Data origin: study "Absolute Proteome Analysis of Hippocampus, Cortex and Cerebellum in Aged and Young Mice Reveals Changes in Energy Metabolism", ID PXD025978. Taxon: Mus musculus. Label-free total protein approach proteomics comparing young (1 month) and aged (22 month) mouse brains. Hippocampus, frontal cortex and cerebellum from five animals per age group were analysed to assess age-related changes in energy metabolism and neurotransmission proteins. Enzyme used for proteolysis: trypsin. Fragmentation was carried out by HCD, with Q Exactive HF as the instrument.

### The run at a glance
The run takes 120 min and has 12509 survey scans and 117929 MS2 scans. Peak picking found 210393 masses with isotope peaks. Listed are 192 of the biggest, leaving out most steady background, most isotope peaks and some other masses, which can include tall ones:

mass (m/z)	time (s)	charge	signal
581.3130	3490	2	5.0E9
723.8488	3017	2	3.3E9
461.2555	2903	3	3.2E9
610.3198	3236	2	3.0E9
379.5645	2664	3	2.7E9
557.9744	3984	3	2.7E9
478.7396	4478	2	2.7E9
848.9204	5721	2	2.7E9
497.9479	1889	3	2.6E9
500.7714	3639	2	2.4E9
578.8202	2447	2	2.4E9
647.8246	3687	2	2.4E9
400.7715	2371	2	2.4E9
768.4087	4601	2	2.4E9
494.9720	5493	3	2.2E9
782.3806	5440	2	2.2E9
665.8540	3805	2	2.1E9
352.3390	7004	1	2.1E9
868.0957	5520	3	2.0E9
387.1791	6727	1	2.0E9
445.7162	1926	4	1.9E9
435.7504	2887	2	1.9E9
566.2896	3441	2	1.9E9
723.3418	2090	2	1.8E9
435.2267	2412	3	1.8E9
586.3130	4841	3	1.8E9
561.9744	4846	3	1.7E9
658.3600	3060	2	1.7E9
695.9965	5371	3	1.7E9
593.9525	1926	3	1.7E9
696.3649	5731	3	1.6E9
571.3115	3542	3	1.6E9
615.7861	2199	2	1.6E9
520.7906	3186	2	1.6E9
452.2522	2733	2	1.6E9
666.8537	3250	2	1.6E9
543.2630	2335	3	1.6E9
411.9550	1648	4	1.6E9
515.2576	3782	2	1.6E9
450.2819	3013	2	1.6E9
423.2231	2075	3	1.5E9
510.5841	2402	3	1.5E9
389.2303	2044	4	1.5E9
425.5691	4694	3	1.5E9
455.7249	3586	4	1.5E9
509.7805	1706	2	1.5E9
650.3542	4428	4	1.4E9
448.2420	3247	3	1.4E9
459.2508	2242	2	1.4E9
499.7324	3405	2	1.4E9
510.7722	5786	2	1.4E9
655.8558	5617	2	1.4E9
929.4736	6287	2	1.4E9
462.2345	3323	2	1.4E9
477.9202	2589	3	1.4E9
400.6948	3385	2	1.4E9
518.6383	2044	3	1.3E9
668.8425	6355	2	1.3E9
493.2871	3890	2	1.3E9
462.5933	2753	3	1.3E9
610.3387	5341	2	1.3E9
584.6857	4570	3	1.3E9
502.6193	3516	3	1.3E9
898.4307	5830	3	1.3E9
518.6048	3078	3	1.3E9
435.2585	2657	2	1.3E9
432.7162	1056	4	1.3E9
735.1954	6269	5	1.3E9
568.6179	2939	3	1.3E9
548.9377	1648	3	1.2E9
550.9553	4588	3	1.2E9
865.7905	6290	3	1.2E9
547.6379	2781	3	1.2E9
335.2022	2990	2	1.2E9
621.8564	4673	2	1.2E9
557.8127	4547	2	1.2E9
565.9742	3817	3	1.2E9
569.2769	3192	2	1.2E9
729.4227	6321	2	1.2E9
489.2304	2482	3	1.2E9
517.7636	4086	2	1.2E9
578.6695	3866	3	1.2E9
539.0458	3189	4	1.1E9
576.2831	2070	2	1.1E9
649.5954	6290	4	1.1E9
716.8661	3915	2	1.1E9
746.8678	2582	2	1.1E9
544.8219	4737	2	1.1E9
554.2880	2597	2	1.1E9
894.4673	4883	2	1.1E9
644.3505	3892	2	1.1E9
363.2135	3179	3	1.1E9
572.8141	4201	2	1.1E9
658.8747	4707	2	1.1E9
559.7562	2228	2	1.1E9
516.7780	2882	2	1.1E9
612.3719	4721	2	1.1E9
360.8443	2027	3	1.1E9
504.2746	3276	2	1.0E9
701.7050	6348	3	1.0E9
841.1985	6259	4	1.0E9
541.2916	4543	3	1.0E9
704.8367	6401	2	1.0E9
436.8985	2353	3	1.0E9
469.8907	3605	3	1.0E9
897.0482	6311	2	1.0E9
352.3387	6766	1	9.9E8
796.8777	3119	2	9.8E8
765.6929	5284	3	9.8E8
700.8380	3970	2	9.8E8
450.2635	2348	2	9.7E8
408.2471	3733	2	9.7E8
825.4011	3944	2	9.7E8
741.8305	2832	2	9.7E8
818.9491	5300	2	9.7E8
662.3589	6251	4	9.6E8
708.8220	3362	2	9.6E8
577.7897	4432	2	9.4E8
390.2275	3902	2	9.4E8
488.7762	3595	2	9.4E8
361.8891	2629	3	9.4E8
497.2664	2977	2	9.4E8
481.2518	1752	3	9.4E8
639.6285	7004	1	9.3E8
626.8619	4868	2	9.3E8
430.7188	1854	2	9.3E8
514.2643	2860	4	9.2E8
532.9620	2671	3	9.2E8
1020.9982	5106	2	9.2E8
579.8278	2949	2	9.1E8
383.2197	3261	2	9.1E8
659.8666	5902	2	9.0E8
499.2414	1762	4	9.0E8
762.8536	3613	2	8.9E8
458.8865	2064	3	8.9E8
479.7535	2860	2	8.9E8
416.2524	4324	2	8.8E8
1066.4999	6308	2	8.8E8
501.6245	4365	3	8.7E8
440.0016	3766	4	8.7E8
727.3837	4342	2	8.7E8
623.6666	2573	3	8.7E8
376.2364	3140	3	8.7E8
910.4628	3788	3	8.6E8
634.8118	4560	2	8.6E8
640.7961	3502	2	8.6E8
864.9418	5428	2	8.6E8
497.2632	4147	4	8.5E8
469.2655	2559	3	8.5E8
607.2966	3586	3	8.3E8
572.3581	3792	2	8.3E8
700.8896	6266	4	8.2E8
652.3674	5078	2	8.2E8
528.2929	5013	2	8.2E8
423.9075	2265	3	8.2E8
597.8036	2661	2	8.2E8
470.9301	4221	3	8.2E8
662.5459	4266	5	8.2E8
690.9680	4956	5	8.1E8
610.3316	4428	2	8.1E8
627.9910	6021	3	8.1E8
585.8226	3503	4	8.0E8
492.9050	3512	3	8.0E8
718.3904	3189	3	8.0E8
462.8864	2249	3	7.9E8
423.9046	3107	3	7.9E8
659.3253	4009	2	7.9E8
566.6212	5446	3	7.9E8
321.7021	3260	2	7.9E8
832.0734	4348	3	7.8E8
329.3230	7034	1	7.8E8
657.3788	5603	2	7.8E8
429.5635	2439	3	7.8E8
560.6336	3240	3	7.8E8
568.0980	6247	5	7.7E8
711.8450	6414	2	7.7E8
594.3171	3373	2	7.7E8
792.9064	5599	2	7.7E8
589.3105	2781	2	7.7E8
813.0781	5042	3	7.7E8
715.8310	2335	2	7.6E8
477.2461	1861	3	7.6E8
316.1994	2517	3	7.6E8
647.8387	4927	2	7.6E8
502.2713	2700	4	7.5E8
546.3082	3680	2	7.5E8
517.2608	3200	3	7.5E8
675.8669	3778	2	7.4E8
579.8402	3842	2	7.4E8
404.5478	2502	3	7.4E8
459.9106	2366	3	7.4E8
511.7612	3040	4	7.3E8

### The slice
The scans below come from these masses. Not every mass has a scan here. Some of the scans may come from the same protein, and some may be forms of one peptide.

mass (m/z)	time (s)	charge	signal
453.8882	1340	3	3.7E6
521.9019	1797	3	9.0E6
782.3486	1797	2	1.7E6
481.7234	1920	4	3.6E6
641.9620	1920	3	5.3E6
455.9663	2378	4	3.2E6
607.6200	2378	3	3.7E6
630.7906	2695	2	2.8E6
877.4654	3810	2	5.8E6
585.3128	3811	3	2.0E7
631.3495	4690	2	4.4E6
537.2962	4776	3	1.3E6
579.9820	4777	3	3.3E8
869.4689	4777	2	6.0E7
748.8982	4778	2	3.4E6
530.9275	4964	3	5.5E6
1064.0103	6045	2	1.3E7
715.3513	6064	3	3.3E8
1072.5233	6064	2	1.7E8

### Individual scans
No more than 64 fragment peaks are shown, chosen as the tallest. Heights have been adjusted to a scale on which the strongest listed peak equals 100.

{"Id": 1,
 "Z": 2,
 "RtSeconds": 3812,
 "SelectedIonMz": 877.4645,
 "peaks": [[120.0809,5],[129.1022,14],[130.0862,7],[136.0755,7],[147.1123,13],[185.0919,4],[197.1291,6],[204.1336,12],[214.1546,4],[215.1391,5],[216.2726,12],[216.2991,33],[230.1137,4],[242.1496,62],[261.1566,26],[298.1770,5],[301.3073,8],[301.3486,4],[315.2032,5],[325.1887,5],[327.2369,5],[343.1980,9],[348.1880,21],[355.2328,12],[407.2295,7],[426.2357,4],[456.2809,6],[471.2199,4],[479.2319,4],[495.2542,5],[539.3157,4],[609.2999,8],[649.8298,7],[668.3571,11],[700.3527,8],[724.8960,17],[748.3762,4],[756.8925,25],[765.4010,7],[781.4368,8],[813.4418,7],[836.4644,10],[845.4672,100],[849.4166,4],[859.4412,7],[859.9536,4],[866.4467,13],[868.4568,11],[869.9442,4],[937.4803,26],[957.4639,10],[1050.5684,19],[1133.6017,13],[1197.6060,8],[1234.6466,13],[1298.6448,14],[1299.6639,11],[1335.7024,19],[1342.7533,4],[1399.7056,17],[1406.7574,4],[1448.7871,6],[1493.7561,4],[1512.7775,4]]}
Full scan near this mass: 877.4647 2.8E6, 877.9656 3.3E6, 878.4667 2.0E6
Likeliest peptide: GAILTTM(ox)LATRNFSGGK (very high)
Assignments:
147.1123 → y_1+ +K
204.1336 → y_2+ +G
261.1566 → y_3+ +G
348.1880 → y_4+ +S
495.2542 → y_5+ +F
609.2999 → y_6+ +N
765.4010 → y_7+ +R
866.4467 → y_8+ +T
937.4803 → y_9+ +A
1050.5684 → y_10+ +L
1197.6060 → y_11+ +M(ox)
1298.6448 → y_12+ +T
649.8298 → y_12++
1399.7056 → y_13+ +T
700.3527 → y_13++
1512.7775 → y_14+ +L
756.8925 → y_14++
813.4418 → y_15++ +I
242.1496 → b_3+ +GAI
355.2328 → b_4+ +L
456.2809 → b_5+ +T
1406.7574 → b_13+
1493.7561 → b_14+ +S
129.1022 → y_1-H2O+
130.0862 → y_1-NH3+
748.3762 → y_7-NH3+
849.4166 → y_8-NH3+
1133.6017 → y_11-CH4SO+
1234.6466 → y_12-CH4SO+
1335.7024 → y_13-CH4SO+
668.3571 → y_13-CH4SO++
1448.7871 → y_14-CH4SO+
724.8960 → y_14-CH4SO++
781.4368 → y_15-CH4SO++
539.3157 → b_6-H2O+
1342.7533 → b_13-CH4SO+
214.1546 → a_3+
327.2369 → a_4+
845.4672 → precursor-CH4SO++
868.4568 → precursor-H2O++
197.1291 → int(LT-H2O)
215.1391 → int(LT)
120.0809 → Imm-F

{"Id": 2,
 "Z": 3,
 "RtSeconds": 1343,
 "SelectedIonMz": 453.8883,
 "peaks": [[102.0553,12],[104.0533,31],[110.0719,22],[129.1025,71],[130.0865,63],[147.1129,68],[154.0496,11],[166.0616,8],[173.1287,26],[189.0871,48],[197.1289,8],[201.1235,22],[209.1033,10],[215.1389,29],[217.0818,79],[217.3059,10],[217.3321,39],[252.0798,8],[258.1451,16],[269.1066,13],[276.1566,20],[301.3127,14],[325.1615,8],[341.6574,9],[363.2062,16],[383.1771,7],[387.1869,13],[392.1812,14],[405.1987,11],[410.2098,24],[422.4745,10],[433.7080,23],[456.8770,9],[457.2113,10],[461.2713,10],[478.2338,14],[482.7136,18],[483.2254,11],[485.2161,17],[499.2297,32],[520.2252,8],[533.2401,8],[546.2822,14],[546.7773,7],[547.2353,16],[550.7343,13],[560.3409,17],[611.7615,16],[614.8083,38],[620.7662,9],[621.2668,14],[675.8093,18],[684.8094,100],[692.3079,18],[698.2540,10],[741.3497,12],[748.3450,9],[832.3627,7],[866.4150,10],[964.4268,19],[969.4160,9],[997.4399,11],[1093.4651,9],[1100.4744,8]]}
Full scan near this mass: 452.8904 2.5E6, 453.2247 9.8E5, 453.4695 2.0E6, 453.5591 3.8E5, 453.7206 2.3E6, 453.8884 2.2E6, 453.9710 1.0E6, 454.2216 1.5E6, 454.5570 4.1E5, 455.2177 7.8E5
Likeliest peptide: MHRQETVDCLK (very high)
Assignments:
147.1129 → y_1+ +K
363.2062 → y_3+ +CL
478.2338 → y_4+ +D
546.2822 → y_9++
614.8083 → y_10++ +H
410.2098 → y_10+++
269.1066 → b_2+ +MH
341.6574 → b_5++ +RQE
392.1812 → b_6++ +T
499.2297 → b_8++ +VD
550.7343 → b_9++ +C
129.1025 → y_1-H2O+
130.0865 → y_1-NH3+
383.1771 → b_6-H2O++
102.0553 → Imm-E
104.0533 → Imm-M
110.0719 → Imm-H

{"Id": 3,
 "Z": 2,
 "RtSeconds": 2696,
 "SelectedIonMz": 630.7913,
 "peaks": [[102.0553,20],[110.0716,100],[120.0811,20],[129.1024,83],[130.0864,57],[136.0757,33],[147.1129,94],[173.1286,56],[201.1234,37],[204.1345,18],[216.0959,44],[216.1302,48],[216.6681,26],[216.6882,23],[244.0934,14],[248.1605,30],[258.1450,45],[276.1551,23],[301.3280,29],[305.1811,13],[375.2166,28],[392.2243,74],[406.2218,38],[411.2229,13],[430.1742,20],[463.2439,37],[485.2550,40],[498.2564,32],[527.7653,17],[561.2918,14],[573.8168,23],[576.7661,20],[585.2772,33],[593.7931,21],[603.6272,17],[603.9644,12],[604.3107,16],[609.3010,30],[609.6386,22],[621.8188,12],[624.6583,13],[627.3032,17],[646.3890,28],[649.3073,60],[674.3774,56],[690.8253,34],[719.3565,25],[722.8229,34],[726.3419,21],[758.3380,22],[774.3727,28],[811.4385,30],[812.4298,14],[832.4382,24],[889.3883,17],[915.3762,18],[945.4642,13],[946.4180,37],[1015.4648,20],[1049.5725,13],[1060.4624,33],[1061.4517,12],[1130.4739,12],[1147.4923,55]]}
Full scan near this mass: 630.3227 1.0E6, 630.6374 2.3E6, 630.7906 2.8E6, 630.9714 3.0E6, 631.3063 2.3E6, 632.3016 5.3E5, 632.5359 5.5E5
Likeliest peptide: ISNGDFESYTK (very high)
Assignments:
147.1129 → y_1+ +K
248.1605 → y_2+ +T
411.2229 → y_3+ +Y
498.2564 → y_4+ +S
627.3032 → y_5+ +E
774.3727 → y_6+ +F
889.3883 → y_7+ +D
946.4180 → y_8+ +G
1060.4624 → y_9+ +N
1147.4923 → y_10+ +S
201.1234 → b_2+ +IS
129.1024 → y_1-H2O+
130.0864 → y_1-NH3+
1130.4739 → y_10-NH3+
173.1286 → a_2+
102.0553 → Imm-E
120.0811 → Imm-F
136.0757 → Imm-Y

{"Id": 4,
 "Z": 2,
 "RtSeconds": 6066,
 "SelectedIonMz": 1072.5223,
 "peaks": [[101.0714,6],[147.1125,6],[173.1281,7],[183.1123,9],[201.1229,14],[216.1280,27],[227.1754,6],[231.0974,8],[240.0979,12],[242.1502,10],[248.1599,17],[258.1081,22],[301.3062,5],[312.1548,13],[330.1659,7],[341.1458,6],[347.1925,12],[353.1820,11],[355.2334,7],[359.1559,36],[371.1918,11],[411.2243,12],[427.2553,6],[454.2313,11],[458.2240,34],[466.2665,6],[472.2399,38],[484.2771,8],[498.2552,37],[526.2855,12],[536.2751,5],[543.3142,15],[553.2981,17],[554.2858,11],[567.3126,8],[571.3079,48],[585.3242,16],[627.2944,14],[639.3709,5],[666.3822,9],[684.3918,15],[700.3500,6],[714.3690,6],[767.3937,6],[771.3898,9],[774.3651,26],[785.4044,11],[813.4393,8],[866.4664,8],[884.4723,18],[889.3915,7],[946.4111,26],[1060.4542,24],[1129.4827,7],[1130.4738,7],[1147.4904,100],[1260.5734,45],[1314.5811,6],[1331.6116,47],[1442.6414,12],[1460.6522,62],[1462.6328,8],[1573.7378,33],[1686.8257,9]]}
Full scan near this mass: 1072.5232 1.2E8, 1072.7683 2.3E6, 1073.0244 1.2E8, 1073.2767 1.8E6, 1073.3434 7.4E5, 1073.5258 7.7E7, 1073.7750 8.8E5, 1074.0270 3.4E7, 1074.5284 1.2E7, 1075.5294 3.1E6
Against scan 3, this peptide measures about 883.46 Da heavier. The peaks in common include that scan's y_3+, y_4+, y_5+, y_6+, y_7+, y_8+, y_9+ and y_10+.
Likeliest peptide: VTEQLIEAISNGDFESYTK (very high)
Assignments:
147.1125 → y_1+ +K
248.1599 → y_2+ +T
411.2243 → y_3+ +Y
498.2552 → y_4+ +S
627.2944 → y_5+ +E
774.3651 → y_6+ +F
889.3915 → y_7+ +D
946.4111 → y_8+ +G
1060.4542 → y_9+ +N
1147.4904 → y_10+ +S
1260.5734 → y_11+ +I
1331.6116 → y_12+ +A
1460.6522 → y_13+ +E
1573.7378 → y_14+ +I
1686.8257 → y_15+ +L
201.1229 → b_2+ +VT
330.1659 → b_3+ +E
458.2240 → b_4+ +Q
571.3079 → b_5+ +L
684.3918 → b_6+ +I
813.4393 → b_7+ +E
884.4723 → b_8+ +A
1129.4827 → y_10-H2O+
1314.5811 → y_12-NH3+
1442.6414 → y_13-H2O+
183.1123 → b_2-H2O+
312.1548 → b_3-H2O+
553.2981 → b_5-H2O+
554.2858 → b_5-NH3+
666.3822 → b_6-H2O+
866.4664 → b_8-H2O+
173.1281 → a_2+
543.3142 → a_5+
227.1754 → int(LI)
231.0974 → int(TE)
240.0979 → int(EQ-H2O)
242.1502 → int(QL)
258.1081 → int(EQ)
341.1458 → int(TEQ-H2O)
353.1820 → int(EQL-H2O)
355.2334 → int(QLI)
359.1559 → int(TEQ)
371.1918 → int(EQL)
427.2553 → int(LIEA)
472.2399 → int(TEQL)
484.2771 → int(EQLI)
101.0714 → Imm-Q

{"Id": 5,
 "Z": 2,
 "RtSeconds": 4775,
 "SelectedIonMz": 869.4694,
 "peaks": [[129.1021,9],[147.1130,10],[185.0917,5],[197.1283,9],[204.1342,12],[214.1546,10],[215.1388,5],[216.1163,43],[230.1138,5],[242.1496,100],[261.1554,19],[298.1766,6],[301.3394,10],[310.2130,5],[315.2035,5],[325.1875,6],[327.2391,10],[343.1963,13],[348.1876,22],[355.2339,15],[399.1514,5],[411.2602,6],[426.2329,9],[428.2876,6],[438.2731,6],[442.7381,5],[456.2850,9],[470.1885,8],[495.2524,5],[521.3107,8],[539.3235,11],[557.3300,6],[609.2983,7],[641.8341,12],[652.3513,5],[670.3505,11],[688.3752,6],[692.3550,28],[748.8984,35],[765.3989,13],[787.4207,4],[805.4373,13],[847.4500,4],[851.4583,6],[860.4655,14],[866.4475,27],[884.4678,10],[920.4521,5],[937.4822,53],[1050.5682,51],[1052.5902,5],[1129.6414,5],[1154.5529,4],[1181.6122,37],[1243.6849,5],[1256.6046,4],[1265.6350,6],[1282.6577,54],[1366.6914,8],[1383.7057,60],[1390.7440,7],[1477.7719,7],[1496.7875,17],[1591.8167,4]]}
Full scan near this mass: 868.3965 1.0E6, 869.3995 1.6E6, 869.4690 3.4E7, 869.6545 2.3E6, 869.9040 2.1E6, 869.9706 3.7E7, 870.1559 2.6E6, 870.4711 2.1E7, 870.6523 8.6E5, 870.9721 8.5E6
Compared with scan 1, this peptide measures about 15.99 Da lighter. Recurring here: scan 1's y_3+, y_4+, y_5+, y_6+, y_7+, y_8+, y_9+ and y_10+. Moved by the same mass, divided by the ion's charge: that scan's b_13+ to 1390.7440, b_14+ to 1477.7719, y_11+ to 1181.6122, y_12+ to 1282.6577, y_12++ to 641.8341.
Likeliest peptide: GAILTTMLATRNFSGGK (very high)
Assignments:
147.1130 → y_1+ +K
204.1342 → y_2+ +G
261.1554 → y_3+ +G
348.1876 → y_4+ +S
495.2524 → y_5+ +F
609.2983 → y_6+ +N
765.3989 → y_7+ +R
866.4475 → y_8+ +T
937.4822 → y_9+ +A
1050.5682 → y_10+ +L
1181.6122 → y_11+ +M
1282.6577 → y_12+ +T
641.8341 → y_12++
1383.7057 → y_13+ +T
692.3550 → y_13++
1496.7875 → y_14+ +L
748.8984 → y_14++
805.4373 → y_15++ +I
242.1496 → b_3+ +GAI
355.2339 → b_4+ +L
456.2850 → b_5+ +T
557.3300 → b_6+ +T
688.3752 → b_7+ +M
1129.6414 → b_11+
1243.6849 → b_12+ +N
1390.7440 → b_13+ +F
1477.7719 → b_14+ +S
1591.8167 → b_16+ +GG
129.1021 → y_1-H2O+
920.4521 → y_9-NH3+
1265.6350 → y_12-NH3+
438.2731 → b_5-H2O+
539.3235 → b_6-H2O+
214.1546 → a_3+
327.2391 → a_4+
428.2876 → a_5+
860.4655 → precursor-H2O++
197.1283 → int(LT-H2O)
215.1388 → int(LT)

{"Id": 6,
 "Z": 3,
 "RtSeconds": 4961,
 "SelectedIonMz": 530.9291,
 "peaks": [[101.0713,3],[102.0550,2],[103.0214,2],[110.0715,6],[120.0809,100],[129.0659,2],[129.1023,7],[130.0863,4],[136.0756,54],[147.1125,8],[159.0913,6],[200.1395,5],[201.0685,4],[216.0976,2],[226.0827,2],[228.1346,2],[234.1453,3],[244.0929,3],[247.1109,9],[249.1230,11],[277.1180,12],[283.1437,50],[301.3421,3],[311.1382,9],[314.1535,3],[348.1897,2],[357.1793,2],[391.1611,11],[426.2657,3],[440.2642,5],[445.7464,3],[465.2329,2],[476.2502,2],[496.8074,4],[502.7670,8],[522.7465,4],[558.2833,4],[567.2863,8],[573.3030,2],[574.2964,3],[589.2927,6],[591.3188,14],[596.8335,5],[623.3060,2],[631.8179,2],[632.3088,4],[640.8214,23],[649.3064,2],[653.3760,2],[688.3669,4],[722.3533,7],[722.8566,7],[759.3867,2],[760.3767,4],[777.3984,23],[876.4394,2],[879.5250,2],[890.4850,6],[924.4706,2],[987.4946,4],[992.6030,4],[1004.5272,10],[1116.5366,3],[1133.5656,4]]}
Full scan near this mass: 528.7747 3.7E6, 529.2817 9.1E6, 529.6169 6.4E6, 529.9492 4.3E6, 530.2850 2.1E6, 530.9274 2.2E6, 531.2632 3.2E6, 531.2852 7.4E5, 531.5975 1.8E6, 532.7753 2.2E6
Likeliest peptide: FYFENLWSRNSK (very high)
Assignments:
147.1125 → y_1+ +K
234.1453 → y_2+ +S
348.1897 → y_3+ +N
591.3188 → y_5+ +SR
777.3984 → y_6+ +W
890.4850 → y_7+ +L
445.7464 → y_7++
1004.5272 → y_8+ +N
502.7670 → y_8++
1133.5656 → y_9+ +E
567.2863 → y_9++
640.8214 → y_10++ +F
722.3533 → y_11++ +Y
311.1382 → b_2+ +FY
129.1023 → y_1-H2O+
130.0863 → y_1-NH3+
573.3030 → y_5-H2O+
574.2964 → y_5-NH3+
759.3867 → y_6-H2O+
760.3767 → y_6-NH3+
987.4946 → y_8-NH3+
1116.5366 → y_9-NH3+
558.2833 → y_9-H2O++
631.8179 → y_10-H2O++
632.3088 → y_10-NH3++
283.1437 → a_2+
200.1395 → int(NL-CO)
216.0976 → int(EN-CO)
226.0827 → int(EN-H2O)
228.1346 → int(NL)
244.0929 → int(EN)
249.1230 → int(FE-CO)
277.1180 → int(FE)
357.1793 → int(ENL)
391.1611 → int(FEN)
102.0550 → Imm-E
120.0809 → Imm-F
136.0756 → Imm-Y
159.0913 → Imm-W
722.8566 → y_11++ isotope

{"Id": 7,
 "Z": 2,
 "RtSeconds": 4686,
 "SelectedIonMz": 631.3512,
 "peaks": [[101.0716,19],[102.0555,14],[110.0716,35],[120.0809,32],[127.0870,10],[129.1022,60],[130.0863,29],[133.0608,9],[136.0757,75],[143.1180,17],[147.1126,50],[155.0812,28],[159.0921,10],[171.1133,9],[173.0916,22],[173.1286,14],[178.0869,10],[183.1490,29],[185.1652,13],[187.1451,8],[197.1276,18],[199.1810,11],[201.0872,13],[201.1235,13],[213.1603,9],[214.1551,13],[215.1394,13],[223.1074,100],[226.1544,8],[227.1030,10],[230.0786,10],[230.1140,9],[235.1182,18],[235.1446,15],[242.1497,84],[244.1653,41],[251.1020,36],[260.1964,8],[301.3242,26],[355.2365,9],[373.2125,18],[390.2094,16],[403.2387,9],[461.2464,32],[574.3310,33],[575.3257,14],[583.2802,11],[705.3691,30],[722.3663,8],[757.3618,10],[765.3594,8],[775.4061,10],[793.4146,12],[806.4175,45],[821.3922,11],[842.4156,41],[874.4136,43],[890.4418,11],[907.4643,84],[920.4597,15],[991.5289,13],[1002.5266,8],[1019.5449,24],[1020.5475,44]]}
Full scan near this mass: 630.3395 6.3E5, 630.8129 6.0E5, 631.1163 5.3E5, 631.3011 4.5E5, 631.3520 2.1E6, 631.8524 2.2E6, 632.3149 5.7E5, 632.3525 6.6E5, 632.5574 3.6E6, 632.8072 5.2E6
Compared with scan 5, this peptide measures about 476.24 Da lighter. The peaks in common include scan 5's b_3+ and b_4+. Moved by the same mass: that scan's y_6+ to 133.0608 (y_1+ here), y_8+ to 390.2094 (y_3+ here), y_9+ to 461.2464 (y_4+ here), y_10+ to 574.3310 (y_5+ here), y_11+ to 705.3691 (y_6+ here).
Likeliest peptide: GAILTTMLATRN (very high)
Assignments:
133.0608 → y_1+ +N
390.2094 → y_3+ +TR
461.2464 → y_4+ +A
574.3310 → y_5+ +L
705.3691 → y_6+ +M
806.4175 → y_7+ +T
907.4643 → y_8+ +T
1020.5475 → y_9+ +L
242.1497 → b_3+ +GAI
355.2365 → b_4+ +L
890.4418 → y_8-NH3+
101.0716 → a_2+
214.1551 → a_3+

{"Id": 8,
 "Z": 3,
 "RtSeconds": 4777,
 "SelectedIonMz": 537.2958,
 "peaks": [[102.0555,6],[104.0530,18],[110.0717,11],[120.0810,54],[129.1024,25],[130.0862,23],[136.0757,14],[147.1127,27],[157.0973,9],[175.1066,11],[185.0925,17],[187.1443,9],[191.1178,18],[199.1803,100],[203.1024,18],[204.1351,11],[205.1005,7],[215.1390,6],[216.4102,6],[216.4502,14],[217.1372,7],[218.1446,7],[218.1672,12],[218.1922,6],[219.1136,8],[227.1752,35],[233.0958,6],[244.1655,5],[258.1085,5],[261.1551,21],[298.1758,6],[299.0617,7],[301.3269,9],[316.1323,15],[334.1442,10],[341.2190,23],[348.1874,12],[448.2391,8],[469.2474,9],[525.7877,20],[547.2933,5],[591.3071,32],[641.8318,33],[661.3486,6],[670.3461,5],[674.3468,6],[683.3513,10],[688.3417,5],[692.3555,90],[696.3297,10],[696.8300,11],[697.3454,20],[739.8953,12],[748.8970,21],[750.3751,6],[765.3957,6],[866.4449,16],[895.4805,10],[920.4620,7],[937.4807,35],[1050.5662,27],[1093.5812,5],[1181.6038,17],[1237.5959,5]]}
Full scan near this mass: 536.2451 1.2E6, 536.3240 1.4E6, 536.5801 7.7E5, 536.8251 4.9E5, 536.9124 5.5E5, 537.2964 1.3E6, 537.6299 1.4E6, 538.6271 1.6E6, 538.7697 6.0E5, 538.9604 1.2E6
Compared with scan 5, the neutral mass is about 128.06 Da lighter. The two peak together, so the shorter may have broken off the longer in the ion source. The peaks in common include that scan's y_7+, y_8+, y_9+, y_10+, y_11+, y_12++, y_13++ and y_14++. Moved by the same mass: scan 5's b_4+ to 227.1752 (b_2+ here).
Likeliest peptide: ILTTMLATRNFSGGK (very high)
Assignments:
147.1127 → y_1+ +K
204.1351 → y_2+ +G
261.1551 → y_3+ +G
348.1874 → y_4+ +S
765.3957 → y_7+ +RNF
866.4449 → y_8+ +T
937.4807 → y_9+ +A
469.2474 → y_9++
1050.5662 → y_10+ +L
525.7877 → y_10++
1181.6038 → y_11+ +M
591.3071 → y_11++
641.8318 → y_12++ +T
692.3555 → y_13++ +T
748.8970 → y_14++ +L
227.1752 → b_2+ +IL
129.1024 → y_1-H2O+
130.0862 → y_1-NH3+
920.4620 → y_9-NH3+
683.3513 → y_13-H2O++
739.8953 → y_14-H2O++
199.1803 → a_2+
175.1066 → int(TT-CO)
185.0925 → int(TT-H2O)
187.1443 → int(LT-CO)
203.1024 → int(TT)
205.1005 → int(TM-CO)
215.1390 → int(LT)
233.0958 → int(TM)
316.1323 → int(TTM-H2O)
334.1442 → int(TTM)
104.0530 → Imm-M
120.0810 → Imm-F

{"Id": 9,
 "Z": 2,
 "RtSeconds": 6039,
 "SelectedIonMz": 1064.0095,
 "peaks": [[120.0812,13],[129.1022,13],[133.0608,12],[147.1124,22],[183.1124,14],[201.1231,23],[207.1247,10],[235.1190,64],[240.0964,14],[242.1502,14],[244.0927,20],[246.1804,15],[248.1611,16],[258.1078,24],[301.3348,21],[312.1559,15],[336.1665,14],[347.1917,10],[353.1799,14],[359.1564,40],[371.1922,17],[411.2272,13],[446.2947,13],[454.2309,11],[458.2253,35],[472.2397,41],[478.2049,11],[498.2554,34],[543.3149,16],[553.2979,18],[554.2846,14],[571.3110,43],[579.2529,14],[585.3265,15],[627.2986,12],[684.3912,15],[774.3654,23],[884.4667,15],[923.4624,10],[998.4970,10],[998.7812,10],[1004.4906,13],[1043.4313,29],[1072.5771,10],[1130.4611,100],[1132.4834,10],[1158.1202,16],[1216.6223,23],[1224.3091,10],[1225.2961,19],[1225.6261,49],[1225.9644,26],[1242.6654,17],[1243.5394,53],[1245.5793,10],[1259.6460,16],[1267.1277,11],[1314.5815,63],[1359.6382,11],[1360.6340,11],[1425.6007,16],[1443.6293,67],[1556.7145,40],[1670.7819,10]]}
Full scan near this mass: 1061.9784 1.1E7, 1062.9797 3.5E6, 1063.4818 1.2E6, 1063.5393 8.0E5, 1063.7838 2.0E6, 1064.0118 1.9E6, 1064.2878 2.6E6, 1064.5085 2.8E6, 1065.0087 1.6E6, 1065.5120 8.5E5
Relative to scan 4, the neutral mass is about 17.03 Da lighter. Recurring here: that scan's b_6+, b_8+, y_1+, y_2+, y_3+, y_4+, y_5+ and y_6+. Moved by the same mass: scan 4's y_9+ to 1043.4313, y_10+ to 1130.4611, y_11+ to 1243.5394, y_12+ to 1314.5815, y_13+ to 1443.6293.
Likeliest peptide: VTEQLIEAISN(-nh3)GDFESYTK (moderate)
Assignments:
147.1124 → y_1+ +K
248.1611 → y_2+ +T
411.2272 → y_3+ +Y
498.2554 → y_4+ +S
627.2986 → y_5+ +E
774.3654 → y_6+ +F
1043.4313 → y_9+ +N(-nh3)GD
1130.4611 → y_10+ +S
1243.5394 → y_11+ +I
1314.5815 → y_12+ +A
1443.6293 → y_13+ +E
1556.7145 → y_14+ +I
201.1231 → b_2+ +VT
458.2253 → b_4+ +EQ
571.3110 → b_5+ +L
684.3912 → b_6+ +I
884.4667 → b_8+ +EA
129.1022 → y_1-H2O+
1425.6007 → y_13-H2O+
183.1124 → b_2-H2O+
312.1559 → b_3-H2O+
553.2979 → b_5-H2O+
554.2846 → b_5-NH3+
543.3149 → a_5+
240.0964 → int(EQ-H2O)
242.1502 → int(QL)
258.1078 → int(EQ)
353.1799 → int(EQL-H2O)
359.1564 → int(TEQ)
371.1922 → int(EQL)
472.2397 → int(TEQL)
120.0812 → Imm-F

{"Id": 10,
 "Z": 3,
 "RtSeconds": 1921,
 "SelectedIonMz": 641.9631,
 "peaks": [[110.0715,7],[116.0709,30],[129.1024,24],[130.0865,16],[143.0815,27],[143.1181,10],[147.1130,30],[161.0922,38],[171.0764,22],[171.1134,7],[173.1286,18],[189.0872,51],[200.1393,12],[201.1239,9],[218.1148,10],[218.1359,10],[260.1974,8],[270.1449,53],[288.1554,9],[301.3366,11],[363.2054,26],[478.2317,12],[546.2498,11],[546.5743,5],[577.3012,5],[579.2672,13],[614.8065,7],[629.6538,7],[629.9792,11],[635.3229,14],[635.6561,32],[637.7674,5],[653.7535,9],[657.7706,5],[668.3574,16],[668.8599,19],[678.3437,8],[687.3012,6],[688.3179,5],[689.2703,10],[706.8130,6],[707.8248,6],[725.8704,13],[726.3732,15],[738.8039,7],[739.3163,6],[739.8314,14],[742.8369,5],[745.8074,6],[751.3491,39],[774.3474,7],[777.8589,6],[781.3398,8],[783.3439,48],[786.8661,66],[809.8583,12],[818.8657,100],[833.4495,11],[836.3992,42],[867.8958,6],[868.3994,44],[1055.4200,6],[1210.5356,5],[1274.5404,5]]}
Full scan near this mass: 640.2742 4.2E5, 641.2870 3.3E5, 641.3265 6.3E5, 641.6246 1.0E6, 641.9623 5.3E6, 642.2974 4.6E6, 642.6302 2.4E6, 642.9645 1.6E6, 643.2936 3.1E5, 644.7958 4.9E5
Against scan 2, this peptide measures about 564.22 Da heavier. Recurring here: scan 2's y_1+, y_3+, y_4+ and y_10++. Shifted by that mass, divided by the ion's charge: scan 2's b_8++ to 781.3398 (b_14++ here).
Likeliest peptide: STVASCM(ox)HRQETVDCLK (very high)
Assignments:
147.1130 → y_1+ +K
260.1974 → y_2+ +L
363.2054 → y_3+ +C
478.2317 → y_4+ +D
577.3012 → y_5+ +V
678.3437 → y_6+ +T
614.8065 → y_10++
688.3179 → y_11++ +M(ox)
739.8314 → y_12++ +C
783.3439 → y_13++ +S
818.8657 → y_14++ +A
546.2498 → y_14+++
868.3994 → y_15++ +V
579.2672 → y_15+++
189.0872 → b_2+ +ST
288.1554 → b_3+ +V
781.3398 → b_14++
129.1024 → y_1-H2O+
130.0865 → y_1-NH3+
751.3491 → y_13-CH4SO++
774.3474 → y_13-H2O++
786.8661 → y_14-CH4SO++
809.8583 → y_14-H2O++
836.3992 → y_15-CH4SO++
171.0764 → b_2-H2O+
270.1449 → b_3-H2O+
161.0922 → a_2+
143.1181 → int(VA-CO)
171.1134 → int(VA)
173.1286 → int(TV-CO)
201.1239 → int(TV)
110.0715 → Imm-H

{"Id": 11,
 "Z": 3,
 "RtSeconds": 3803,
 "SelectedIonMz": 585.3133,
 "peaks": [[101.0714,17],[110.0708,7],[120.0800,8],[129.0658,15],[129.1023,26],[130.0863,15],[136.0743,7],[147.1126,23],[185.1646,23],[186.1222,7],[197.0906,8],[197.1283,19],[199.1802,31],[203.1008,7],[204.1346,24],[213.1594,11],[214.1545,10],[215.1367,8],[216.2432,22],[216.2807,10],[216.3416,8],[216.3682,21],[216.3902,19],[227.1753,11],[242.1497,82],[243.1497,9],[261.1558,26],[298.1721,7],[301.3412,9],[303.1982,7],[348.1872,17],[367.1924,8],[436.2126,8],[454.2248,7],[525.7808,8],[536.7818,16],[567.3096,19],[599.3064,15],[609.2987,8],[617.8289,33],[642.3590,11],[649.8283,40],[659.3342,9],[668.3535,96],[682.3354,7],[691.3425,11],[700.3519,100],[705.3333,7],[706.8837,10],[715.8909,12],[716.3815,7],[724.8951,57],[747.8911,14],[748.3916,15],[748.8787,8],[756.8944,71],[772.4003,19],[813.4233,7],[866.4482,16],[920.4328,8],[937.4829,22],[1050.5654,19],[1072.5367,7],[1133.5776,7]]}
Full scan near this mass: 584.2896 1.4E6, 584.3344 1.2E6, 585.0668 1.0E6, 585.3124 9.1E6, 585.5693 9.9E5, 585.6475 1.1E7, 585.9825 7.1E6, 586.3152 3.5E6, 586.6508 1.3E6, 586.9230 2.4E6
The same neutral mass as scan 1, in a different charge state and at about the same time. Shared peaks include scan 1's y_4+, y_6+, y_8+, y_9+, y_10+, y_12++, y_13++ and y_14++.
Likeliest peptide: GAILTTM(ox)LATRNFSGGK (very high)
Assignments:
147.1126 → y_1+ +K
204.1346 → y_2+ +G
261.1558 → y_3+ +G
348.1872 → y_4+ +S
609.2987 → y_6+ +NF
866.4482 → y_8+ +TR
937.4829 → y_9+ +A
1050.5654 → y_10+ +L
599.3064 → y_11++ +M(ox)
649.8283 → y_12++ +T
700.3519 → y_13++ +T
756.8944 → y_14++ +L
129.0658 → b_2+ +GA
242.1497 → b_3+ +I
129.1023 → y_1-H2O+
130.0863 → y_1-NH3+
186.1222 → y_2-H2O+
567.3096 → y_11-CH4SO++
617.8289 → y_12-CH4SO++
668.3535 → y_13-CH4SO++
691.3425 → y_13-H2O++
724.8951 → y_14-CH4SO++
747.8911 → y_14-H2O++
101.0714 → a_2+
214.1545 → a_3+
197.1283 → int(LT-H2O)
199.1802 → int(IL-CO)
203.1008 → int(TT)
215.1367 → int(LT)
227.1753 → int(IL)
120.0800 → Imm-F
748.3916 → y_14-H2O++ isotope

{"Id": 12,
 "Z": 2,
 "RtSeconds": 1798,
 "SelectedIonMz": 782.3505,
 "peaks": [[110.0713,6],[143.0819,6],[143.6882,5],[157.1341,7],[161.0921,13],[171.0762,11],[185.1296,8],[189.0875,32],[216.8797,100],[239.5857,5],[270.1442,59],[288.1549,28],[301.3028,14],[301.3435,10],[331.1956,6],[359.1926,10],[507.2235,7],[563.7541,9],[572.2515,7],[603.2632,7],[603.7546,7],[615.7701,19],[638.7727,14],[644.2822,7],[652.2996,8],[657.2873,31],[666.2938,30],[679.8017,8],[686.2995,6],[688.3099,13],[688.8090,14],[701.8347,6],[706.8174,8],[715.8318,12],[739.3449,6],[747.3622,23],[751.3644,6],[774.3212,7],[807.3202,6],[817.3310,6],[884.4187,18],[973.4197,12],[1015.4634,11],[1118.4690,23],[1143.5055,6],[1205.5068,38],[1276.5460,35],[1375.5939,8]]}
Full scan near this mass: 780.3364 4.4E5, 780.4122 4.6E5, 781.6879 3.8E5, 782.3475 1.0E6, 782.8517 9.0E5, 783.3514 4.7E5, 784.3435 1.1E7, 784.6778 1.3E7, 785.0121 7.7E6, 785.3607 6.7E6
Compared with scan 10, the neutral mass is about 360.18 Da lighter. Shared peaks include that scan's b_2+ and b_3+. Shifted by that mass, divided by the ion's charge: scan 10's y_13++ to 603.2632 (y_10++ here), y_14++ to 638.7727 (y_11++ here), y_15++ to 688.3099 (y_12++ here).
Likeliest peptide: STVASCMHRQETVD (very high)
Assignments:
747.3622 → y_6+
884.4187 → y_7+ +H
1015.4634 → y_8+ +M
1118.4690 → y_9+ +C
1205.5068 → y_10+ +S
603.2632 → y_10++
1276.5460 → y_11+ +A
638.7727 → y_11++
1375.5939 → y_12+ +V
688.3099 → y_12++
189.0875 → b_2+ +ST
288.1549 → b_3+ +V
359.1926 → b_4+ +A
817.3310 → b_8+
973.4197 → b_9+ +R
615.7701 → b_11++ +QE
666.2938 → b_12++ +T
715.8318 → b_13++ +V
679.8017 → y_12-NH3++
171.0762 → b_2-H2O+
270.1442 → b_3-H2O+
657.2873 → b_12-H2O++
706.8174 → b_13-H2O++
161.0921 → a_2+
331.1956 → a_4+
110.0713 → Imm-H
688.8090 → y_12++ isotope

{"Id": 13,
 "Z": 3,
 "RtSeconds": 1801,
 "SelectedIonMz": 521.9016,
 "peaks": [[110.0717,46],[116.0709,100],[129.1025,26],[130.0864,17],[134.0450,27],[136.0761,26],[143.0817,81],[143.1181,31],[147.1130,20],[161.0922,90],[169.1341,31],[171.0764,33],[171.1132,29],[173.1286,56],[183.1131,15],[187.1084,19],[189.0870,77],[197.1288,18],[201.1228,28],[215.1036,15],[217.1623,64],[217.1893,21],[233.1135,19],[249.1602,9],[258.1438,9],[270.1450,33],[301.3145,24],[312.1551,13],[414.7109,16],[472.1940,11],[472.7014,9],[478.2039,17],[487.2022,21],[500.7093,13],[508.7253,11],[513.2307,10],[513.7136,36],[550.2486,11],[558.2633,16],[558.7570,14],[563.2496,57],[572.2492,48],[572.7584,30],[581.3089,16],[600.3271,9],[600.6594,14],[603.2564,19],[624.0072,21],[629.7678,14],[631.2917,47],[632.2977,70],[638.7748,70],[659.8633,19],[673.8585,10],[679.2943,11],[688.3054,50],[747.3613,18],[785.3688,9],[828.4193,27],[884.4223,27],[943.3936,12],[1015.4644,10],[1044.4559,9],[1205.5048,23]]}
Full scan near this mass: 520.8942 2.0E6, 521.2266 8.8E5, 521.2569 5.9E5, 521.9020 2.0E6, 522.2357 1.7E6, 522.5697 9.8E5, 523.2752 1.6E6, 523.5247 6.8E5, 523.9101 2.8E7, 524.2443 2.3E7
Same neutral mass as scan 12, in a different charge state and at about the same time. The peaks in common include that scan's b_2+, y_6+, y_7+, y_8+, y_10+, y_10++, y_11++ and y_12++.
Likeliest peptide: STVASCMHRQETVD (very high)
Assignments:
134.0450 → y_1+ +D
233.1135 → y_2+ +V
747.3613 → y_6+
884.4223 → y_7+ +H
1015.4644 → y_8+ +M
1205.5048 → y_10+ +SC
603.2564 → y_10++
638.7748 → y_11++ +A
688.3054 → y_12++ +V
189.0870 → b_2+ +ST
215.1036 → y_2-H2O+
629.7678 → y_11-H2O++
171.0764 → b_2-H2O+
270.1450 → b_3-H2O+
161.0922 → a_2+
258.1438 → int(VAS)
110.0717 → Imm-H

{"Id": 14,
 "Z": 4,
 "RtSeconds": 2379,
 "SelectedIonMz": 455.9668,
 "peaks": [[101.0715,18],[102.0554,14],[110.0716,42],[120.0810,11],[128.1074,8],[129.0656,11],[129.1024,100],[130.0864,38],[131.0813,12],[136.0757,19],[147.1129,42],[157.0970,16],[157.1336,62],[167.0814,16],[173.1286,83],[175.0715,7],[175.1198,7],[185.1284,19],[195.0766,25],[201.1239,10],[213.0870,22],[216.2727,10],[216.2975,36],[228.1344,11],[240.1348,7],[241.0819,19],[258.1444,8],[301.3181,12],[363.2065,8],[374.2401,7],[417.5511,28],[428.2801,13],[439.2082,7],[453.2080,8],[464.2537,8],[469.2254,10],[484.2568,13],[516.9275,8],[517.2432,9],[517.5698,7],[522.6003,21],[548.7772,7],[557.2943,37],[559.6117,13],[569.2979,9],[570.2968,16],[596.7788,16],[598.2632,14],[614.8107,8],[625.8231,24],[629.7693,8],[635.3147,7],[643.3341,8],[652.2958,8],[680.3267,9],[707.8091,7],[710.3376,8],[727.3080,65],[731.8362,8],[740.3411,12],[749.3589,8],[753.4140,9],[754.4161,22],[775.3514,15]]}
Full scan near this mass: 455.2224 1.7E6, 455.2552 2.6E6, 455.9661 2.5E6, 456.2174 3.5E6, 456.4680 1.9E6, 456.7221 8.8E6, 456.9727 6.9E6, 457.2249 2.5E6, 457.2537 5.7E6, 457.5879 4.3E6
Against scan 2, the neutral mass is about 461.20 Da heavier. The peaks in common include scan 2's y_1+, y_3+ and y_10++.
Likeliest peptide: TVASCMHRQETVDCLK (high)
Assignments:
147.1129 → y_1+ +K
363.2065 → y_3+ +CL
614.8107 → y_10++
680.3267 → y_11++ +M
731.8362 → y_12++ +C
775.3514 → y_13++ +S
201.1239 → b_2+ +TV
129.1024 → y_1-H2O+
130.0864 → y_1-NH3+
173.1286 → a_2+
240.1348 → int(VAS-H2O)
258.1444 → int(VAS)
101.0715 → Imm-Q
102.0554 → Imm-E
110.0716 → Imm-H

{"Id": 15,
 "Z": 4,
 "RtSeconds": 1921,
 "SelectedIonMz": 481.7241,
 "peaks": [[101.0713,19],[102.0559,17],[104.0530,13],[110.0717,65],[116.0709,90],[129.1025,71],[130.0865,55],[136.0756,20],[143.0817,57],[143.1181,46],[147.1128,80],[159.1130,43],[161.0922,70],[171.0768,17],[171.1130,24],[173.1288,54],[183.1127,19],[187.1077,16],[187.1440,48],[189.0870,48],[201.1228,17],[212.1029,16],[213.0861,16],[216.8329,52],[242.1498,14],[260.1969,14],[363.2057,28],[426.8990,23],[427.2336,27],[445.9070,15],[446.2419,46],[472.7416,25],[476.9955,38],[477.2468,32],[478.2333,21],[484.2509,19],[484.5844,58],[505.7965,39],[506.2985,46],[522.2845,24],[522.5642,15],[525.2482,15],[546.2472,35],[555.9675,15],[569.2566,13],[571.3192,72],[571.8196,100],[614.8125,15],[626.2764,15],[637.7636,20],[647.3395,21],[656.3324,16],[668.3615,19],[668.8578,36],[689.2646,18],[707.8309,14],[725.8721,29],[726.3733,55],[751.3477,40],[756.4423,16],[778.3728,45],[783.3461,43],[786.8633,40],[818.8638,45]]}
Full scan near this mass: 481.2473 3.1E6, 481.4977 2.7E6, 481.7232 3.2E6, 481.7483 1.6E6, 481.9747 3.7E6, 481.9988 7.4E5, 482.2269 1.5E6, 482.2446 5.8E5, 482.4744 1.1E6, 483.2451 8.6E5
The same neutral mass as scan 10, in a different charge state and at about the same time. Shared peaks include that scan's y_1+, y_2+, y_3+, y_4+, y_10++, y_13++, y_14++ and y_14+++.
Likeliest peptide: STVASCM(ox)HRQETVDCLK (very high)
Assignments:
147.1128 → y_1+ +K
260.1969 → y_2+ +L
363.2057 → y_3+ +C
478.2333 → y_4+ +D
614.8125 → y_10++
783.3461 → y_13++ +SCM(ox)
522.5642 → y_13+++
818.8638 → y_14++ +A
546.2472 → y_14+++
189.0870 → b_2+ +ST
129.1025 → y_1-H2O+
130.0865 → y_1-NH3+
751.3477 → y_13-CH4SO++
786.8633 → y_14-CH4SO++
171.0768 → b_2-H2O+
161.0922 → a_2+
101.0713 → Imm-Q
102.0559 → Imm-E
104.0530 → Imm-M
110.0717 → Imm-H

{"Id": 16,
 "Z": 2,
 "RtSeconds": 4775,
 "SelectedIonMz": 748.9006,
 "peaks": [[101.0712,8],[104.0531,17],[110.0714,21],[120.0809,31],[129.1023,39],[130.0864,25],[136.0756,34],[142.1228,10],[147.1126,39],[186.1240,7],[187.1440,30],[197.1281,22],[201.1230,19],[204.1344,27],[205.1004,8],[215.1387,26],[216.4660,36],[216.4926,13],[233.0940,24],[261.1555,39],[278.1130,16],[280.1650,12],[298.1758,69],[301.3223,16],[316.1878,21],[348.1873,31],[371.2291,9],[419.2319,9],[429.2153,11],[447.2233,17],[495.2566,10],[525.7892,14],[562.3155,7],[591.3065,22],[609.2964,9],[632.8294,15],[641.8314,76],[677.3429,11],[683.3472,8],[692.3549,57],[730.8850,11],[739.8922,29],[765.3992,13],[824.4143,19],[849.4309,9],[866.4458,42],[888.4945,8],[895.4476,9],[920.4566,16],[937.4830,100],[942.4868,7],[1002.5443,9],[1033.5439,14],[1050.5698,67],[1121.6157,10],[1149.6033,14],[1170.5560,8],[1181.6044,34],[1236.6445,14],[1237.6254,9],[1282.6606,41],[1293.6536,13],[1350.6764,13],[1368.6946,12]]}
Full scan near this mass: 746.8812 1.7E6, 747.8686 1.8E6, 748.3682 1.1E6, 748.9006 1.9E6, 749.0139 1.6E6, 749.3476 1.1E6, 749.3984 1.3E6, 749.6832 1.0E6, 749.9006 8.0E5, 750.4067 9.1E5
Relative to scan 8, this peptide measures about 113.08 Da lighter. Shared peaks include that scan's y_8+, y_9+, y_10+, y_10++, y_11+, y_11++, y_12++ and y_13++.
Likeliest peptide: LTTMLATRNFSGGK (very high)
Assignments:
147.1126 → y_1+ +K
204.1344 → y_2+ +G
261.1555 → y_3+ +G
348.1873 → y_4+ +S
495.2566 → y_5+ +F
609.2964 → y_6+ +N
765.3992 → y_7+ +R
866.4458 → y_8+ +T
937.4830 → y_9+ +A
1050.5698 → y_10+ +L
525.7892 → y_10++
1181.6044 → y_11+ +M
591.3065 → y_11++
1282.6606 → y_12+ +T
641.8314 → y_12++
692.3549 → y_13++ +T
215.1387 → b_2+ +LT
316.1878 → b_3+ +T
447.2233 → b_4+ +M
888.4945 → b_8+
1002.5443 → b_9+ +N
1149.6033 → b_10+ +F
1236.6445 → b_11+ +S
1293.6536 → b_12+ +G
1350.6764 → b_13+ +G
129.1023 → y_1-H2O+
130.0864 → y_1-NH3+
186.1240 → y_2-H2O+
849.4309 → y_8-NH3+
920.4566 → y_9-NH3+
1033.5439 → y_10-NH3+
632.8294 → y_12-H2O++
683.3472 → y_13-H2O++
197.1281 → b_2-H2O+
298.1758 → b_3-H2O+
429.2153 → b_4-H2O+
187.1440 → a_2+
419.2319 → a_4+
1121.6157 → a_10+
739.8922 → precursor-H2O++
205.1004 → int(TM-CO)
233.0940 → int(TM)
104.0531 → Imm-M
120.0809 → Imm-F

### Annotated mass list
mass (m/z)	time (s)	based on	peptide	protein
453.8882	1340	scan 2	MHRQETVDCLK	Camk2a (or a close relative)
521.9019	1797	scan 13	STVASCMHRQETVD	Camk2a
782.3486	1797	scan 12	STVASCMHRQETVD	Camk2a
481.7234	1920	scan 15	STVASCM(ox)HRQETVDCLK	Camk2a
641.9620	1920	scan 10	STVASCM(ox)HRQETVDCLK	Camk2a
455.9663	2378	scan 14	TVASCMHRQETVDCLK	Camk2a
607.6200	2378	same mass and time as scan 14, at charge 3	TVASCMHRQETVDCLK	Camk2a
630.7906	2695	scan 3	ISNGDFESYTK	Camk2a
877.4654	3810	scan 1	GAILTTM(ox)LATRNFSGGK	Camk2a
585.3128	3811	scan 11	GAILTTM(ox)LATRNFSGGK	Camk2a
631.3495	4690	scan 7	GAILTTMLATRN	Camk2a (or a close relative)
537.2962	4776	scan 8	ILTTMLATRNFSGGK	Camk2a
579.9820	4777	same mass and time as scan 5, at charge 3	GAILTTMLATRNFSGGK	Camk2a
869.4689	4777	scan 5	GAILTTMLATRNFSGGK	Camk2a
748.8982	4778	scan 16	LTTMLATRNFSGGK	Camk2a
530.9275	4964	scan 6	FYFENLWSRNSK	Camk2a
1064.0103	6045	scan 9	VTEQLIEAISN(-nh3)GDFESYTK (uncertain)	Camk2a, if the peptide is right
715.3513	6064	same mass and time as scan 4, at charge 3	VTEQLIEAISNGDFESYTK	Camk2a
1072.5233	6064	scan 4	VTEQLIEAISNGDFESYTK	Camk2a

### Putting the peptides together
- Scans 1, 2, 3, 4, 5, 6, 7, 8, 10, 11, 12, 13, 14, 15 and 16: 11 peptides of Calcium/calmodulin-dependent protein kinase type II subunit alpha (Camk2a, P11798). These scans cover residues 275-291, 301-317, 353-371 and 397-408 of its 478 residues. 2 of the peptides could also come from a close relative. Scan 9 may belong here too.